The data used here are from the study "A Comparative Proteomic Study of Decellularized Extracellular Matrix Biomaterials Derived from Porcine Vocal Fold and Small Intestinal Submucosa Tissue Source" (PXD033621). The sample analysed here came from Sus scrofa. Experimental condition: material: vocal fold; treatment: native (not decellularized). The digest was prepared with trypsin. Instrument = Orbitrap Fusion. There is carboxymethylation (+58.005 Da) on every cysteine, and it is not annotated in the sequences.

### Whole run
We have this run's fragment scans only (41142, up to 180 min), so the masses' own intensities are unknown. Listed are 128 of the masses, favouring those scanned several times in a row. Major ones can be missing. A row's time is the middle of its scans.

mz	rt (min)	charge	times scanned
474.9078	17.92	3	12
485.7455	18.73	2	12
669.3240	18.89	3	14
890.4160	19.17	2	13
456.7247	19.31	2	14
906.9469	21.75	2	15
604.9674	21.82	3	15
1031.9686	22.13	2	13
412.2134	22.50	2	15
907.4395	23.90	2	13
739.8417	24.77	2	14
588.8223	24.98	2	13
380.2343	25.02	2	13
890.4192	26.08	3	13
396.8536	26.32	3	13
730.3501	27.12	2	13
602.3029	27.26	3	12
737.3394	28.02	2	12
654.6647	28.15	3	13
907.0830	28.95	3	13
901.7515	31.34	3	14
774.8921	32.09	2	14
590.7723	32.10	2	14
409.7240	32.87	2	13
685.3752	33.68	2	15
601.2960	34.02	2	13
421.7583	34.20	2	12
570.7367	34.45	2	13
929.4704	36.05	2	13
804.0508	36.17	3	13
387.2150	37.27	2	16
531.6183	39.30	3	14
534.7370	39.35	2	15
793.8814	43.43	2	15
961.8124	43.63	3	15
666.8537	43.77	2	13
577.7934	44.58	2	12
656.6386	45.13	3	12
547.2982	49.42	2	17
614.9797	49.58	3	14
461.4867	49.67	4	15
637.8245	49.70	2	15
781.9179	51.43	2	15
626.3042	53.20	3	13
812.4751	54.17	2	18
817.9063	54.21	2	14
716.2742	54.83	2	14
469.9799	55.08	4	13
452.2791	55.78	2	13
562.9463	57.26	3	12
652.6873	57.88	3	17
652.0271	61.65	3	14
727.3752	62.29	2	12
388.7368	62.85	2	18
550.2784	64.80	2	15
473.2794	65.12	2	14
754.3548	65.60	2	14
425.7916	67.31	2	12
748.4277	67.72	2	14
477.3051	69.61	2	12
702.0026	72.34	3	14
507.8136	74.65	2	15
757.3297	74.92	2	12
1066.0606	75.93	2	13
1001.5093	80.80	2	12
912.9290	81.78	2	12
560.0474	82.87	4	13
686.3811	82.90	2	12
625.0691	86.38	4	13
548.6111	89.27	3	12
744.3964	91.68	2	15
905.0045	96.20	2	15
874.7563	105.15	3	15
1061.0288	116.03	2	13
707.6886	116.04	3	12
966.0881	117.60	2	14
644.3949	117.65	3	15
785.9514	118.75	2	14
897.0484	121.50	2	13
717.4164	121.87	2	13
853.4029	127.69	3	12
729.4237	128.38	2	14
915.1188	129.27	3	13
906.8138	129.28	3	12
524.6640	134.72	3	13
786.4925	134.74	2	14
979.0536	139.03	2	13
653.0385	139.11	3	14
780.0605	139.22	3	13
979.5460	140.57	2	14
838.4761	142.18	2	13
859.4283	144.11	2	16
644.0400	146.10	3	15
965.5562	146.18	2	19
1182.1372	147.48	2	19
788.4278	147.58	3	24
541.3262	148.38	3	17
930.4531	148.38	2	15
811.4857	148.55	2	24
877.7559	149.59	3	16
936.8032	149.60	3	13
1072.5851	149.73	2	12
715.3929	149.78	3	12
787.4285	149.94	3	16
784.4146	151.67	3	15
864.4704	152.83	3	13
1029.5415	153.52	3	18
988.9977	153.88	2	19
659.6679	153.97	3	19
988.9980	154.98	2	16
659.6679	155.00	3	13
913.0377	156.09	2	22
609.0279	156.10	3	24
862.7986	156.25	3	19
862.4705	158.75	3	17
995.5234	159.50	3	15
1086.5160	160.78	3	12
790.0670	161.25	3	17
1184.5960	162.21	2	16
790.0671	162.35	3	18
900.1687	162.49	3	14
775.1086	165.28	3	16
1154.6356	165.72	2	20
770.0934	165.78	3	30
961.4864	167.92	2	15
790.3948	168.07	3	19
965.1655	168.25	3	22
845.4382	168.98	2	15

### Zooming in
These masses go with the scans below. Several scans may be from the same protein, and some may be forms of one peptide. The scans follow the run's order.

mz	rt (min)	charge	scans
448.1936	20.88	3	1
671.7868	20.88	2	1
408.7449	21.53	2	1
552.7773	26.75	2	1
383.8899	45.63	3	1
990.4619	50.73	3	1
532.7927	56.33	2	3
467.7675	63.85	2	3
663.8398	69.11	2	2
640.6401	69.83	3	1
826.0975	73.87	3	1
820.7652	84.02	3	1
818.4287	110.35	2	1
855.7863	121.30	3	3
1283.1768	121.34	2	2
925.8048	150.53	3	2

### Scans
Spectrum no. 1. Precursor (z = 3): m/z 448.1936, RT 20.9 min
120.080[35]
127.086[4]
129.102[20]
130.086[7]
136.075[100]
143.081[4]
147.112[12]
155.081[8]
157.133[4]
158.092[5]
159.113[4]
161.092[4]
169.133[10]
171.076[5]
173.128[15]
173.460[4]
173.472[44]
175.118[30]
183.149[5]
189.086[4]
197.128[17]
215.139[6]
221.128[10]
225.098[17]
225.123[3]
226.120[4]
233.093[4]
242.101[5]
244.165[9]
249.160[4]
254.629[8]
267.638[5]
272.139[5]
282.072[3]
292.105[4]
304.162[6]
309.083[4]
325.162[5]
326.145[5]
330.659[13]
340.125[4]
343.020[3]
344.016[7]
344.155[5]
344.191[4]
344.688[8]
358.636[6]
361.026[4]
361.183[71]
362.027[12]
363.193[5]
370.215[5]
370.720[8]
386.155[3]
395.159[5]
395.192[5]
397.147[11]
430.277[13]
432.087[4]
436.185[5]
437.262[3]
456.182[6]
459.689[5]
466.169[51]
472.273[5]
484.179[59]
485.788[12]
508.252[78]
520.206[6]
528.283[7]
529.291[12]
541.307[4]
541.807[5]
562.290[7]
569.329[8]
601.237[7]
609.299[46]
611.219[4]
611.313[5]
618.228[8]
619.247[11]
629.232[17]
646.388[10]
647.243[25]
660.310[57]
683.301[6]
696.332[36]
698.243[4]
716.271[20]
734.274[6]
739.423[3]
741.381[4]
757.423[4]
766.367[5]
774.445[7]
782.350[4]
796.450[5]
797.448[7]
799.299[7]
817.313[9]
Putative IDs:
1) HSDGSYSTFGER - 0.99
Explained peaks: y1 175.118, y2 304.162, y3 361.183, y4 508.252, y4(2+) 254.629, y5 609.299, y6 696.332, b2 225.098, b3 340.125, b4 397.147, b5 484.179, b6 647.243, b7 734.274, b10(2+) 520.206, y1-17 158.092, y3-17 344.155, b5-18 466.169, b6-18 629.232, b7-18(2+) 358.636, b8-18 817.313, a5 456.182, a6 619.247, internal-ST-28 161.092, internal-ST-18 171.076, internal-ST 189.086, internal-GSYS 395.159, imm. F 120.080, imm. Y 136.075

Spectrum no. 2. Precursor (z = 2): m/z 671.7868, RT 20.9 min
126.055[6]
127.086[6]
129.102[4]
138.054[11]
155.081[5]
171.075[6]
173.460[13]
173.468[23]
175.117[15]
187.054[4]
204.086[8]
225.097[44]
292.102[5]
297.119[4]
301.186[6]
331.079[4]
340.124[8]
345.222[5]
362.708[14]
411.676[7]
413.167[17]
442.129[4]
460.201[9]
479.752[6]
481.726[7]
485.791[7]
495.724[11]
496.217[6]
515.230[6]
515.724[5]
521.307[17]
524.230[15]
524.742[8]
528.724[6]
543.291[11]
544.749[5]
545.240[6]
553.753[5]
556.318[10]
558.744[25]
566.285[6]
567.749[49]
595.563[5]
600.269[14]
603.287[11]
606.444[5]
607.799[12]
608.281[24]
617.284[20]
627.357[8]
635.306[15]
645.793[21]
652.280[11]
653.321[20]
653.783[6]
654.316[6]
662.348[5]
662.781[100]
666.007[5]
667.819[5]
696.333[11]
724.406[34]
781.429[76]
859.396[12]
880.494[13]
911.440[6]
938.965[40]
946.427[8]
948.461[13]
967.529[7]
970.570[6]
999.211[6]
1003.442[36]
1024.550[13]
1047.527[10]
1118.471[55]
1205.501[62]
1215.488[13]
The same neutral mass as scan 1, at another charge and at about the same time. Recurring here: that scan's b2, b3, y1 and y6.
Putative IDs:
1) HSDGSYSTFGER - 0.99
Explained peaks: y1 175.117, y6 696.333, y7 859.396, y8 946.427, y9 1003.442, y10 1118.471, y11 1205.501, b2 225.097, b3 340.124, parent-18(2+) 662.781

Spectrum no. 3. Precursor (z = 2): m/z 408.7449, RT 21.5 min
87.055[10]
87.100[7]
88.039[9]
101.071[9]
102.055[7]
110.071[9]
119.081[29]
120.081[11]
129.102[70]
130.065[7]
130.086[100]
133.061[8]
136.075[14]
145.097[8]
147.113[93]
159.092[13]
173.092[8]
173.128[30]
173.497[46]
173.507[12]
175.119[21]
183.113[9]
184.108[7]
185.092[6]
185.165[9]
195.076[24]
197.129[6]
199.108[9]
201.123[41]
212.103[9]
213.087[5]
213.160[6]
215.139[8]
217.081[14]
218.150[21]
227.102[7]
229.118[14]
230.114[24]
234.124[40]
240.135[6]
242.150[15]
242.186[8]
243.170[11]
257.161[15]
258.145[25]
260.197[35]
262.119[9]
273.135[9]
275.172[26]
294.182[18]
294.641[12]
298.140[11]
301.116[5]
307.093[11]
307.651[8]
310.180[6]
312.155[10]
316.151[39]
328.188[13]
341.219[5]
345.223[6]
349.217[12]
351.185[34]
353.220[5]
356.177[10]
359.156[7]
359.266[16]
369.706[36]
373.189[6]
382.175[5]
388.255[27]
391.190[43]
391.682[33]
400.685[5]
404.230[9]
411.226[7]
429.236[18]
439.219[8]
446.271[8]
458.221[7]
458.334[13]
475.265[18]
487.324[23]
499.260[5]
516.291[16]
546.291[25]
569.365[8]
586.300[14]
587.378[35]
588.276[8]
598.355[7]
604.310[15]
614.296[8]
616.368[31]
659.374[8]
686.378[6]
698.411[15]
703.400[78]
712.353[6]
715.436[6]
Putative IDs:
1) TQEVVLK - 0.99
Explained peaks: y1 147.113, y2 260.197, y3 359.266, y4 458.334, y5 587.378, y6 715.436, b2 230.114, b3 359.156, b4 458.221, y1-18 129.102, y1-17 130.086, y2-18 242.186, y2-17 243.170, y5-18 569.365, y6-17 698.411, y6-18(2+) 349.217, b2-18 212.103, b2-17 213.087, internal-EVV 328.188, imm. Q 101.071, imm. E 102.055

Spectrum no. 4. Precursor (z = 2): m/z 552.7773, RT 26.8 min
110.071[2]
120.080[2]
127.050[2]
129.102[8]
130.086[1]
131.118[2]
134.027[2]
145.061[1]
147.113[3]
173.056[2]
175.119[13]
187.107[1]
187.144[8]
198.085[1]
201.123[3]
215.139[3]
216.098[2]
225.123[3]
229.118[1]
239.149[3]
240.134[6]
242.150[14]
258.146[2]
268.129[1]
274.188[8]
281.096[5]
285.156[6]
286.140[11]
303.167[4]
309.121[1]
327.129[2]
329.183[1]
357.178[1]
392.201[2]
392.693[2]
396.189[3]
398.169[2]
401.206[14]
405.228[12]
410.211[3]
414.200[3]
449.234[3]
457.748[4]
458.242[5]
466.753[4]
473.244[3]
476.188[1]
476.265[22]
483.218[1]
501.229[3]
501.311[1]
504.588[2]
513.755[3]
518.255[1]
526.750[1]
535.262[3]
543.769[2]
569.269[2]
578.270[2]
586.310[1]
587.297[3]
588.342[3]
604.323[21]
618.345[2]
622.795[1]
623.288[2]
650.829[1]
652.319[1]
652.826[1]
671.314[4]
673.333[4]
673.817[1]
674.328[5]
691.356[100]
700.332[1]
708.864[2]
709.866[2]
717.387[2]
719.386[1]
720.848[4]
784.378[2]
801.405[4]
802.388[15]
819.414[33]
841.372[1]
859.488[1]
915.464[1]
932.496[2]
Putative IDs:
1) GDLQSQAMVR - 0.99
Explained peaks: y1 175.119, y2 274.188, y3 405.228, y4 476.265, y5 604.323, y6 691.356, y7 819.414, y7(2+) 410.211, y8 932.496, y8(2+) 466.753, b2 173.056, b3 286.140, b4 414.200, b5 501.229, b7 700.332, y5-17 587.297, y6-17 674.328, y7-18 801.405, y7-17 802.388, y7-18(2+) 401.206, y8-17 915.464, y8-18(2+) 457.748, y8-17(2+) 458.242, b3-18 268.129, b4-18 396.189, b5-18 483.218, a2 145.061, a3 258.146, parent-18(2+) 543.769, internal-QS-18 198.085, internal-DL-28 201.123, internal-QS 216.098, internal-DL 229.118, internal-LQ 242.150, internal-LQS 329.183, internal-DLQ 357.178

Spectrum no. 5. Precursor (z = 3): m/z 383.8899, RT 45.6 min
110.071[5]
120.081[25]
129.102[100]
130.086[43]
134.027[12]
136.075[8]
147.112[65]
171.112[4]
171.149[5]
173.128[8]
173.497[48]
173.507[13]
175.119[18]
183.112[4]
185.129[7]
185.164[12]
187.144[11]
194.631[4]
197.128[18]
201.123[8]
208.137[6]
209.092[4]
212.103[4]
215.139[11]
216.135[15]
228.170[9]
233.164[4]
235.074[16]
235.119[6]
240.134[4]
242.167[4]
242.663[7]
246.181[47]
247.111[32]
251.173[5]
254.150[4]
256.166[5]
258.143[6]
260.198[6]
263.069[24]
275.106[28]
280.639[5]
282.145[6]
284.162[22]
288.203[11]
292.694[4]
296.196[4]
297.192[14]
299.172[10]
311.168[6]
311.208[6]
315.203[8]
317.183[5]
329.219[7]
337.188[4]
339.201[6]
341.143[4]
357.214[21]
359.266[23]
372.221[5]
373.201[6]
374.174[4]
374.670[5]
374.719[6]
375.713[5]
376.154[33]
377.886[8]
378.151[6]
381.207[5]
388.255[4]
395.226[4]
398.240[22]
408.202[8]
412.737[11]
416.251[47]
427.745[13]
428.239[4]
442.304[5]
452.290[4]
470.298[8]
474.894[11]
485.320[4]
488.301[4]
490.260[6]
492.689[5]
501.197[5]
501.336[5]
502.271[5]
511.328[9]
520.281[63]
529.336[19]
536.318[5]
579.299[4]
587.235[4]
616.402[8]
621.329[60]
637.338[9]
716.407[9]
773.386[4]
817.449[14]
Putative IDs:
1) SKVTLTCLVK - 0.99
Explained peaks: y1 147.112, y2 246.181, y3 359.266, y4 520.281, y5 621.329, y5(2+) 311.168, b2 216.135, b3 315.203, b4 416.251, b5 529.336, y1-18 129.102, y1-17 130.086, y2-18 228.170, y4-18 502.271, y6-18 716.407, y7-18 817.449, b3-18 297.192, b4-18 398.240, b5-18 511.328, b5-18(2+) 256.166, b7-18 773.386, a4 388.255, parent-18(3+) 377.886, internal-KVT-18 311.208, internal-KVT 329.219, internal-CLV 374.174, internal-LTC 376.154, internal-KVTL 442.304

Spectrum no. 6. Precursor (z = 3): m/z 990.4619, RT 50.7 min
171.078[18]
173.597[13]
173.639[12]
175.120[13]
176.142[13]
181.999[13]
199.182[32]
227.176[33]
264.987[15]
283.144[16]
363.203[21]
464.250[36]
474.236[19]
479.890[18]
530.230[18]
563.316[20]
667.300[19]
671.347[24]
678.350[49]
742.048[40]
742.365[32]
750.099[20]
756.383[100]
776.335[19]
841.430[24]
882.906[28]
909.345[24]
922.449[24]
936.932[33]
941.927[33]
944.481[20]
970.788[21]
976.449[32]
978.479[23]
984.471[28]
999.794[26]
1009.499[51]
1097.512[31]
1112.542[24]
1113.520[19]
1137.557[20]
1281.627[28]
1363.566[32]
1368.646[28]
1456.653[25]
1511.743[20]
Putative IDs:
1) LLEGEDAHLSSSQFSSGSQSSR(+0.98)DVTSTR - 0.40
Explained peaks: y1 175.120, y3 363.203, y4 464.250, y5 563.316, y6 678.350, y8 922.449, y9 1009.499, y10 1137.557, y12 1281.627, y13 1368.646, b2 227.176, b9 978.479, y21-18(2+) 1112.542, y26-17(2+) 1363.566, a2 199.182, parent-18(3+) 984.471

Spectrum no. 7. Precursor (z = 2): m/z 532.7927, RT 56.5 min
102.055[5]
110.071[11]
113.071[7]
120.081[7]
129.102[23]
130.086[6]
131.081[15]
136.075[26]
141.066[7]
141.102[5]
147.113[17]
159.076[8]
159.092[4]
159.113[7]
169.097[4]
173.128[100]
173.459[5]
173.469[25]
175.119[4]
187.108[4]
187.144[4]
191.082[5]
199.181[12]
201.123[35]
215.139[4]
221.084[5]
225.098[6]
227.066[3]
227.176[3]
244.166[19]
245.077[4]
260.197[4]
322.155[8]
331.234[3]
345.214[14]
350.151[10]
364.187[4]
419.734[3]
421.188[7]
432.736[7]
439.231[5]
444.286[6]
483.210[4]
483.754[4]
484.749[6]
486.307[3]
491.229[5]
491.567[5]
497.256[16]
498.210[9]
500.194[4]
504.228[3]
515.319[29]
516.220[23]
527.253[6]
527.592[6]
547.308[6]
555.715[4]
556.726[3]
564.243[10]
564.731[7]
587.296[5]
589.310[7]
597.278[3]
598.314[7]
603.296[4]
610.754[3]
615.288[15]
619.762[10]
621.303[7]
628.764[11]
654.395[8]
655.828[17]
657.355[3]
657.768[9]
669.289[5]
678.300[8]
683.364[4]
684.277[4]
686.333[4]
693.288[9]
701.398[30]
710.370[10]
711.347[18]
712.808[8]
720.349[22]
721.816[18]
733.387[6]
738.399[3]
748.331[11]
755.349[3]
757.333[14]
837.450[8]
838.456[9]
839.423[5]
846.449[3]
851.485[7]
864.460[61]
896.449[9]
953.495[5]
Putative IDs:
1) TVYWAVTPK - 0.99
Explained peaks: y1 147.113, y2 244.166, y3 345.214, y4 444.286, y5 515.319, y6 701.398, y7 864.460, y7(2+) 432.736, b2 201.123, b3 364.187, b5 621.303, y1-18 129.102, y1-17 130.086, y7-18 846.449, b5-18 603.296, a2 173.128, internal-YWA 421.188, imm. Y 136.075, imm. W 159.092

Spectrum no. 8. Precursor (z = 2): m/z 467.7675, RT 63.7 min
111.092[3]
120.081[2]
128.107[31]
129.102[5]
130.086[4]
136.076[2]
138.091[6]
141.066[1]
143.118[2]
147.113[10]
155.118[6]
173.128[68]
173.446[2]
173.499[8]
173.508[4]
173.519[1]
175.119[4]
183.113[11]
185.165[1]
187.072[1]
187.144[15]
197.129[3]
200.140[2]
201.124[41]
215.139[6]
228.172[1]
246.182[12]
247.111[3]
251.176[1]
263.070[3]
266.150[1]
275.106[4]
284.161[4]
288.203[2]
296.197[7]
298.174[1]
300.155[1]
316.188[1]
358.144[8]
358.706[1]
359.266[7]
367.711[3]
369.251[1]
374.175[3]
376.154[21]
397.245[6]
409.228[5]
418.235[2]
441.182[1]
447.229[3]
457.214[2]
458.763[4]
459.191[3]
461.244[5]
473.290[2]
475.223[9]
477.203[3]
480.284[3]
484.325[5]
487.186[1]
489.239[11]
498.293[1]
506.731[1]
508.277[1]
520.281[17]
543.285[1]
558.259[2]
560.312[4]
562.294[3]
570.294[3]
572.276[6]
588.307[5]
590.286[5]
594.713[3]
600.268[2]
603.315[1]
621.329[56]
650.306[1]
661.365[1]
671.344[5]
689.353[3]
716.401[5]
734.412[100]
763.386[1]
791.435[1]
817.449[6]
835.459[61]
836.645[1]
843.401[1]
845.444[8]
Compared with scan 5, the neutral mass is about 215.13 Da lighter. The peaks in common include scan 5's y1, y2, y3, y4 and y5. Shifted by that mass: scan 5's b4 to 201.124 (b2 here).
Putative IDs:
1) VTLTCLVK - 0.99
Explained peaks: y1 147.113, y2 246.182, y3 359.266, y4 520.281, y5 621.329, y6 734.412, y6(2+) 367.711, y7 835.459, y7(2+) 418.235, b2 201.124, b6 689.353, y1-18 129.102, y1-17 130.086, y2-18 228.172, y5-18 603.315, y6-18 716.401, y6-18(2+) 358.706, y7-18 817.449, y7-18(2+) 409.228, b2-18 183.113, b3-18 296.197, b4-18 397.245, b5-18 558.259, b6-18 671.344, a2 173.128, parent-18(2+) 458.763, internal-TL-28 187.144, internal-TL-18 197.129, internal-TL 215.139, internal-CL-28 247.111, internal-TC 263.070, internal-CL 275.106, internal-TLT-18 298.174, internal-TLT 316.188, internal-LTC-18 358.144, internal-CLV 374.175, internal-LTC 376.154, internal-TCLV 475.223, internal-TLTC 477.203, internal-LTCL 489.239

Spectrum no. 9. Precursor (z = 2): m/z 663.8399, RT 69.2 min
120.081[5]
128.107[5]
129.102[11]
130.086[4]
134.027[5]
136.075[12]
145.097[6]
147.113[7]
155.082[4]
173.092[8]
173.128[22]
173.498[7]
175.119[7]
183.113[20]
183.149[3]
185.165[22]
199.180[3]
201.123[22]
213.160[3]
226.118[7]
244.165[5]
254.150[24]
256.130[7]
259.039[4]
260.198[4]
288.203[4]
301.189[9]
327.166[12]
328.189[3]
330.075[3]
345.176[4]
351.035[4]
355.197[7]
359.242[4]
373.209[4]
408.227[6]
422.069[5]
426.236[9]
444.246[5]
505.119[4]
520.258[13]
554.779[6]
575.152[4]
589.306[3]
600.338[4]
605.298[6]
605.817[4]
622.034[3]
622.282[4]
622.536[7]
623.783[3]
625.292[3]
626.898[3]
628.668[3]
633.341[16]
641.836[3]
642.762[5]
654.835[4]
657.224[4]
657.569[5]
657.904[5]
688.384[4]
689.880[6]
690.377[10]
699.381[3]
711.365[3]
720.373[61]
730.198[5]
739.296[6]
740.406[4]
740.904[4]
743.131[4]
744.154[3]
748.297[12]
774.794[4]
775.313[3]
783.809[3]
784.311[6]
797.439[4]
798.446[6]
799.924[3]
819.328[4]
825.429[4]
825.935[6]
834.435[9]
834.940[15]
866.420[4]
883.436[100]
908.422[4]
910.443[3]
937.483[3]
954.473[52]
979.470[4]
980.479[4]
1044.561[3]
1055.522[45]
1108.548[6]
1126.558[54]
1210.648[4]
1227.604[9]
Putative IDs:
1) VTATAYSLCALR - 0.99
Explained peaks: y1 175.119, y2 288.203, y3 359.242, y4 520.258, y5 633.341, y6 720.373, y7 883.436, y8 954.473, y9 1055.522, y10 1126.558, y11 1227.604, b2 201.123, b4 373.209, b5 444.246, y10-18 1108.548, y10-18(2+) 554.779, y11-18(2+) 605.298, b2-18 183.113, b3-18 254.150, b4-18 355.197, b5-18 426.236, a2 173.128, a3 244.165, parent-18(2+) 654.835, internal-TA-28 145.097, internal-TA-18 155.082, internal-TA 173.092, internal-TATA 345.176, imm. Y 136.075

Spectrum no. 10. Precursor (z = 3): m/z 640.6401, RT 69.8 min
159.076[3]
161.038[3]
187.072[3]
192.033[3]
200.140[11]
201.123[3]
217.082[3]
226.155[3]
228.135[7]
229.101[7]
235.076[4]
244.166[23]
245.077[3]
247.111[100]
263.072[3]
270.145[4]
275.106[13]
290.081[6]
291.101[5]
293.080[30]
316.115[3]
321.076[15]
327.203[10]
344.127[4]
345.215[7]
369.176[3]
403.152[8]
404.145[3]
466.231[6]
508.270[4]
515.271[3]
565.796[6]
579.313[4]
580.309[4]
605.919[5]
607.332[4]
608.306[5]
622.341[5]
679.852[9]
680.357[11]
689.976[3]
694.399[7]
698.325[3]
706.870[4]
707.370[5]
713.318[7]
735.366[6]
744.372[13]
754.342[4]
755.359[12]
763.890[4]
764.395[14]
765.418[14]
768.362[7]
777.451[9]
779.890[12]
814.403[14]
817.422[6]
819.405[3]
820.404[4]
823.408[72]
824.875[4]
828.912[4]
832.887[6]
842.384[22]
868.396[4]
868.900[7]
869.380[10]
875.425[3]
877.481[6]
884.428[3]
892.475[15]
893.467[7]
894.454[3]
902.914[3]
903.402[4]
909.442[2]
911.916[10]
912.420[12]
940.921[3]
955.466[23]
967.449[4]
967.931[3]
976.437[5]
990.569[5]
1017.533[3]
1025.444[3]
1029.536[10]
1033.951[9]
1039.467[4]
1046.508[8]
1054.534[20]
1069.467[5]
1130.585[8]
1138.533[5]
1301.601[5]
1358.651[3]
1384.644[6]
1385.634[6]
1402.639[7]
Putative IDs:
1) CISAEDITHN(+0.98)GIVYTPK - 0.99
Explained peaks: y2 244.166, y3 345.215, y7 777.451, y8 892.475, y9 1029.536, y9(2+) 515.271, y10 1130.585, y10(2+) 565.796, y11(2+) 622.341, y12(2+) 679.852, y13(2+) 744.372, y14(2+) 779.890, y15(2+) 823.408, b2 275.106, y2-18 226.155, y3-18 327.203, y13-18(2+) 735.366, y15-18(2+) 814.403, b3-18 344.127, a2 247.111, internal-SA 159.076, internal-IS 201.123, internal-ED-28 217.082, internal-ED 245.077, internal-AED 316.115, y12(2+) 13C 680.357

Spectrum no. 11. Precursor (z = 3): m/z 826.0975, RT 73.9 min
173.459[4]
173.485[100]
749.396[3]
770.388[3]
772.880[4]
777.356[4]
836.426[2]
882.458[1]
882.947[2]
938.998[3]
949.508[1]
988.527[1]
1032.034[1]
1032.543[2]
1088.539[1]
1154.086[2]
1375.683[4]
Putative IDs:
1) AVDQSVLLM(+15.99)KPEAELSPQSVYR - 0.90
Explained peaks: y6 749.396, y7 836.426, y8 949.508, y12 1375.683, y15(2+) 882.458, y16(2+) 938.998, y17(2+) 988.527, y18(2+) 1032.034, y18(2+) 13C 1032.543

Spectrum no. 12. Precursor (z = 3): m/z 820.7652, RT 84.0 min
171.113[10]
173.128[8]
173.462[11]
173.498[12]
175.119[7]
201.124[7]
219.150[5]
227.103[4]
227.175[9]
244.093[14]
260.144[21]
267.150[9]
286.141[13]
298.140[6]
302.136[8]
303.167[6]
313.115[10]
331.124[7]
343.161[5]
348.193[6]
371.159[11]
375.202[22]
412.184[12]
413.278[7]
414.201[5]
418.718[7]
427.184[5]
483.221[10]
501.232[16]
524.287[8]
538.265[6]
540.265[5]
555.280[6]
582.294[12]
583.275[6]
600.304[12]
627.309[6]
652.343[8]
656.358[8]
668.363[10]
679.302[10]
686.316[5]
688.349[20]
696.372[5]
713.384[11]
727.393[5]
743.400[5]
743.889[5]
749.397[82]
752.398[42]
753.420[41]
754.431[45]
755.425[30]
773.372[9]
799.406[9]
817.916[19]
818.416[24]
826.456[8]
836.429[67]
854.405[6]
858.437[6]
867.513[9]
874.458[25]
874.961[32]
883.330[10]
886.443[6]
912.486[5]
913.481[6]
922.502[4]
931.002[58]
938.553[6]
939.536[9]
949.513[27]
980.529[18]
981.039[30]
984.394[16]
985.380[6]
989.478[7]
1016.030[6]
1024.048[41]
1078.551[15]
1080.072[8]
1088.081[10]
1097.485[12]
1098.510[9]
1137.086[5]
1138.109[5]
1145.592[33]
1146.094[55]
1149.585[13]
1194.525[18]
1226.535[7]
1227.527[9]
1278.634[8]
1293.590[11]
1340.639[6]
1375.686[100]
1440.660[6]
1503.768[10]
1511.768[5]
Compared with scan 11, the neutral mass is about 16.00 Da lighter. The peaks in common include scan 11's y6, y7, y8 and y12. Moved by the same mass, divided by the ion's charge: scan 11's y15(2+) to 874.458, y16(2+) to 931.002, y17(2+) to 980.529, y18(2+) to 1024.048.
Putative IDs:
1) AVDQSVLLMKPEAELSPQSVYR - 0.99
Explained peaks: y1 175.119, y4 524.287, y5 652.343, y6 749.397, y6(2+) 375.202, y7 836.429, y7(2+) 418.718, y8 949.513, y9 1078.551, y10 1149.585, y11 1278.634, y12 1375.686, y12(2+) 688.349, y13 1503.768, y13(2+) 752.398, y14(2+) 817.916, y15(2+) 874.458, y16(2+) 931.002, y17(2+) 980.529, y18(2+) 1024.048, y19(2+) 1088.081, y20(2+) 1145.592, b2 171.113, b3 286.141, b4 414.201, b5 501.232, b6 600.304, b7 713.384, b12(2+) 656.358, b14 1511.768, y7-18 818.416, y13-17(2+) 743.889, y20-17(2+) 1137.086, b5-18 483.221, b6-18 582.294, b6-17 583.275, internal-LS-28 173.128, internal-LS 201.124, internal-PE 227.103, internal-LL 227.175, internal-DQ 244.093, internal-MK 260.144, internal-PEA 298.140, internal-DQS-18 313.115, internal-DQS 331.124, internal-VDQ 343.161, internal-SVLL 413.278, internal-PEAE 427.184, internal-PEAEL 540.265, y15(2+) 13C 874.961, y17(2+) 13C 981.039, y20(2+) 13C 1146.094

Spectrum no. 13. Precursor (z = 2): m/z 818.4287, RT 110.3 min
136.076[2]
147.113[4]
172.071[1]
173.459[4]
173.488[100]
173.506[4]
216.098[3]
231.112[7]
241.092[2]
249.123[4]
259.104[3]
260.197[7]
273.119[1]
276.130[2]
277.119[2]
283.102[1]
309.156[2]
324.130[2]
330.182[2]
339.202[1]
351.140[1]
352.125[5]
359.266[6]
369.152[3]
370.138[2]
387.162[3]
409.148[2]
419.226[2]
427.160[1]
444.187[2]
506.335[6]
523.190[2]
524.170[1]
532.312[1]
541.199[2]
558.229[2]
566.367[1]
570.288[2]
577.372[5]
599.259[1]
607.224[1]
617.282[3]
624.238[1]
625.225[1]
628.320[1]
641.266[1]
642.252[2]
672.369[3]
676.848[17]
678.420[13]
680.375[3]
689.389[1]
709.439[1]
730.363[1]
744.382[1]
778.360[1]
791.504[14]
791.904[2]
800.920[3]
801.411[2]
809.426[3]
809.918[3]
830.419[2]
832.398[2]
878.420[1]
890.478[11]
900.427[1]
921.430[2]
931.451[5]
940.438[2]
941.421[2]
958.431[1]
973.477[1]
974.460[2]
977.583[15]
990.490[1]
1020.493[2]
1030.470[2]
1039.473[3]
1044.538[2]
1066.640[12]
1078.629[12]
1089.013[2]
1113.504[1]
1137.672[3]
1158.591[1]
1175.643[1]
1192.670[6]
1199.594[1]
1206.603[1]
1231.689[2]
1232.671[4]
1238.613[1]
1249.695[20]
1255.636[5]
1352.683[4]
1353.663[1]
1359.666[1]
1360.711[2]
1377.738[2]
Putative IDs:
1) GGGSQGNTWLTAFVLK - 0.99
Explained peaks: y1 147.113, y2 260.197, y3 359.266, y4 506.335, y5 577.372, y6 678.420, y7 791.504, y8 977.583, y9 1078.629, y10 1192.670, y11 1249.695, y12 1377.738, y12(2+) 689.389, b3 172.071, b4 259.104, b5 387.162, b6 444.187, b7 558.229, b10 958.431, y10-17 1175.643, y11-18 1231.689, y11-17 1232.671, y12-17 1360.711, y12-18(2+) 680.375, b4-18 241.092, b5-18 369.152, b5-17 370.138, b6-17 427.160, b7-17 541.199, b8-18 641.266, b8-17 642.252, b10-18 940.438, b10-17 941.421, b12-17 1113.504, parent-18(2+) 809.426, parent-17(2+) 809.918, internal-GSQ 273.119, internal-TAFV 419.226

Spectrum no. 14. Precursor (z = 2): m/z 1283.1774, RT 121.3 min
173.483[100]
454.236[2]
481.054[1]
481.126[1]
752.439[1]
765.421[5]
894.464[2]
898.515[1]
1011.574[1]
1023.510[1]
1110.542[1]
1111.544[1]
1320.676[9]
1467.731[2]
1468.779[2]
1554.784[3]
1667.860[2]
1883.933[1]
Putative IDs:
1) LTLQGGLSQLSFPLSEEPTLGSYK - 0.90
Explained peaks: y4 454.236, y7 765.421, y8 894.464, y9 1023.510, y10 1110.542, y12 1320.676, y13 1467.731, y14 1554.784, y15 1667.860, b9 898.515, b10 1011.574, b8-18 752.439, y10 13C 1111.544

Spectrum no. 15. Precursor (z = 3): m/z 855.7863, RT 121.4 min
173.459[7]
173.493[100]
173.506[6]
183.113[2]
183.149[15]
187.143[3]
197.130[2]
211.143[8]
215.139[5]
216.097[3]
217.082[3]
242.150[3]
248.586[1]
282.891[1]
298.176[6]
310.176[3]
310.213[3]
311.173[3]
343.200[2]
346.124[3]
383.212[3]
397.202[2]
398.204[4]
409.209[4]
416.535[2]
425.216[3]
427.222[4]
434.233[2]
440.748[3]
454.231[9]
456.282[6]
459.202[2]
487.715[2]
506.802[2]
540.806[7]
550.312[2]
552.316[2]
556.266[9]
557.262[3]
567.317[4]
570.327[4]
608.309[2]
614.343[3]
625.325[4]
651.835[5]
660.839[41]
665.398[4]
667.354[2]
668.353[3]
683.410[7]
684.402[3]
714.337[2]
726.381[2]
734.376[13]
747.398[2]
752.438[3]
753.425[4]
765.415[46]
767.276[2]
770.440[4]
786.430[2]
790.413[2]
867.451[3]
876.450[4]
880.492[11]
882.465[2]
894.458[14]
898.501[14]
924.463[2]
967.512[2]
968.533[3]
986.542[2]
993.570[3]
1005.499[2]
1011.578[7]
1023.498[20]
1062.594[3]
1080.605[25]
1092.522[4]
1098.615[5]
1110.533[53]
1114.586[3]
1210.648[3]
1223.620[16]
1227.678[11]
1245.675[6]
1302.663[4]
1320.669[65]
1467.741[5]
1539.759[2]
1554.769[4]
Same neutral mass as scan 14, in a different charge state and at about the same time. Recurring here: scan 14's y4, y7, y8, y9, y10, y12, y13 and y14.
Putative IDs:
1) LTLQGGLSQLSFPLSEEPTLGSYK - 0.99
Explained peaks: y2 310.176, y4 454.231, y5 567.317, y7 765.415, y7(2+) 383.212, y8 894.458, y9 1023.498, y10 1110.533, y11 1223.620, y12 1320.669, y12(2+) 660.839, y13 1467.741, y13(2+) 734.376, y14 1554.769, b2 215.139, b4 456.282, b6 570.327, b7 683.410, b8 770.440, b9 898.501, b10 1011.578, b11 1098.615, b12 1245.675, y7-18 747.398, y8-18 876.450, y9-18 1005.499, y10-18 1092.522, y12-18 1302.663, y12-18(2+) 651.835, b2-18 197.130, b3-18 310.213, b6-18 552.316, b7-18 665.398, b8-18 752.438, b9-18 880.492, b10-18 993.570, b11-18 1080.605, b12-18 1227.678, a2 187.143, internal-PL-28 183.149, internal-PL 211.143, internal-SQ 216.097, internal-SE 217.082, internal-LQ 242.150, internal-PLS 298.176, internal-TLQ 343.200, internal-SEE 346.124, internal-PLSE 427.222, internal-PLSEE 556.266

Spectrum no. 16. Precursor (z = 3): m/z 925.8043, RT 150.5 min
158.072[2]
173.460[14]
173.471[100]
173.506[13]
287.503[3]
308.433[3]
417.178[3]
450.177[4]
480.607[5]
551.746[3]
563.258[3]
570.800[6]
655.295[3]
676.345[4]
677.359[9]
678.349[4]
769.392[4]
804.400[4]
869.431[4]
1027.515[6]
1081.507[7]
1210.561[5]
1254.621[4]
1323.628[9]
Putative IDs:
1) VPSGGQELTSALNVVLENYQLLCNR - 0.90
Explained peaks: y3 450.177, y4 563.258, y5 676.345, y6 804.400, y8 1081.507, y9 1210.561, y10 1323.628, b7 655.295, b9 869.431, b11 1027.515, b13 1254.621

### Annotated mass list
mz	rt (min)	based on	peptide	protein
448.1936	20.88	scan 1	HSDGSYSTFGER	PZP
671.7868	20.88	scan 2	HSDGSYSTFGER	PZP
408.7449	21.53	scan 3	TQEVVLK	Collagen alpha-1(XIV) chain (A0A480NIR7)
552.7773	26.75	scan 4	GDLQSQAMVR	Collagen alpha-1(XIV) chain (A0A480NIR7)
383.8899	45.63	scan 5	SKVTLTCLVK	IGHG
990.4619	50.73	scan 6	LLEGEDAHLSSSQFSSGSQSSR(+0.98)DVTSTR (only a guess)	Keratin, type I cytoskeletal 14 (A0A4X1UA66) (or a close relative), if the peptide is right
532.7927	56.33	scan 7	TVYWAVTPK	PZP
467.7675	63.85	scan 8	VTLTCLVK	IGHG
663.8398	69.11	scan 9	VTATAYSLCALR	PZP
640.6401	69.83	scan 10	CISAEDITHN(+0.98)GIVYTPK	PZP
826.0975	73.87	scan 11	AVDQSVLLM(+15.99)KPEAELSPQSVYR	PZP
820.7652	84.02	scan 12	AVDQSVLLMKPEAELSPQSVYR	PZP
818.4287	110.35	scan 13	GGGSQGNTWLTAFVLK	PZP
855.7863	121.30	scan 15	LTLQGGLSQLSFPLSEEPTLGSYK	PZP
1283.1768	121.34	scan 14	LTLQGGLSQLSFPLSEEPTLGSYK	PZP
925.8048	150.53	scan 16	VPSGGQELTSALNVVLENYQLLCNR	Utrophin (A0A4X1VQ13)

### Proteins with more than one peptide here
- Scans 1, 2, 7, 9, 10, 11, 12, 13, 14 and 15: 7 peptides of PZP alpha-2-macroglobulin like (PZP, A0A8D0PV72). These scans cover residues 214-237, 620-653, 676-692, 906-914 and 1071-1098 of its 1526 residues.
- Scans 3 and 4: 2 peptides of Collagen alpha-1(XIV) chain (A0A480NIR7). These scans cover residues 666-672 and 1608-1617 of its 1796 residues.
- Scans 5 and 8: 2 peptides of IgG heavy chain (IGHG, L8B0S2). These scans cover residues 382-391 of its 469 residues.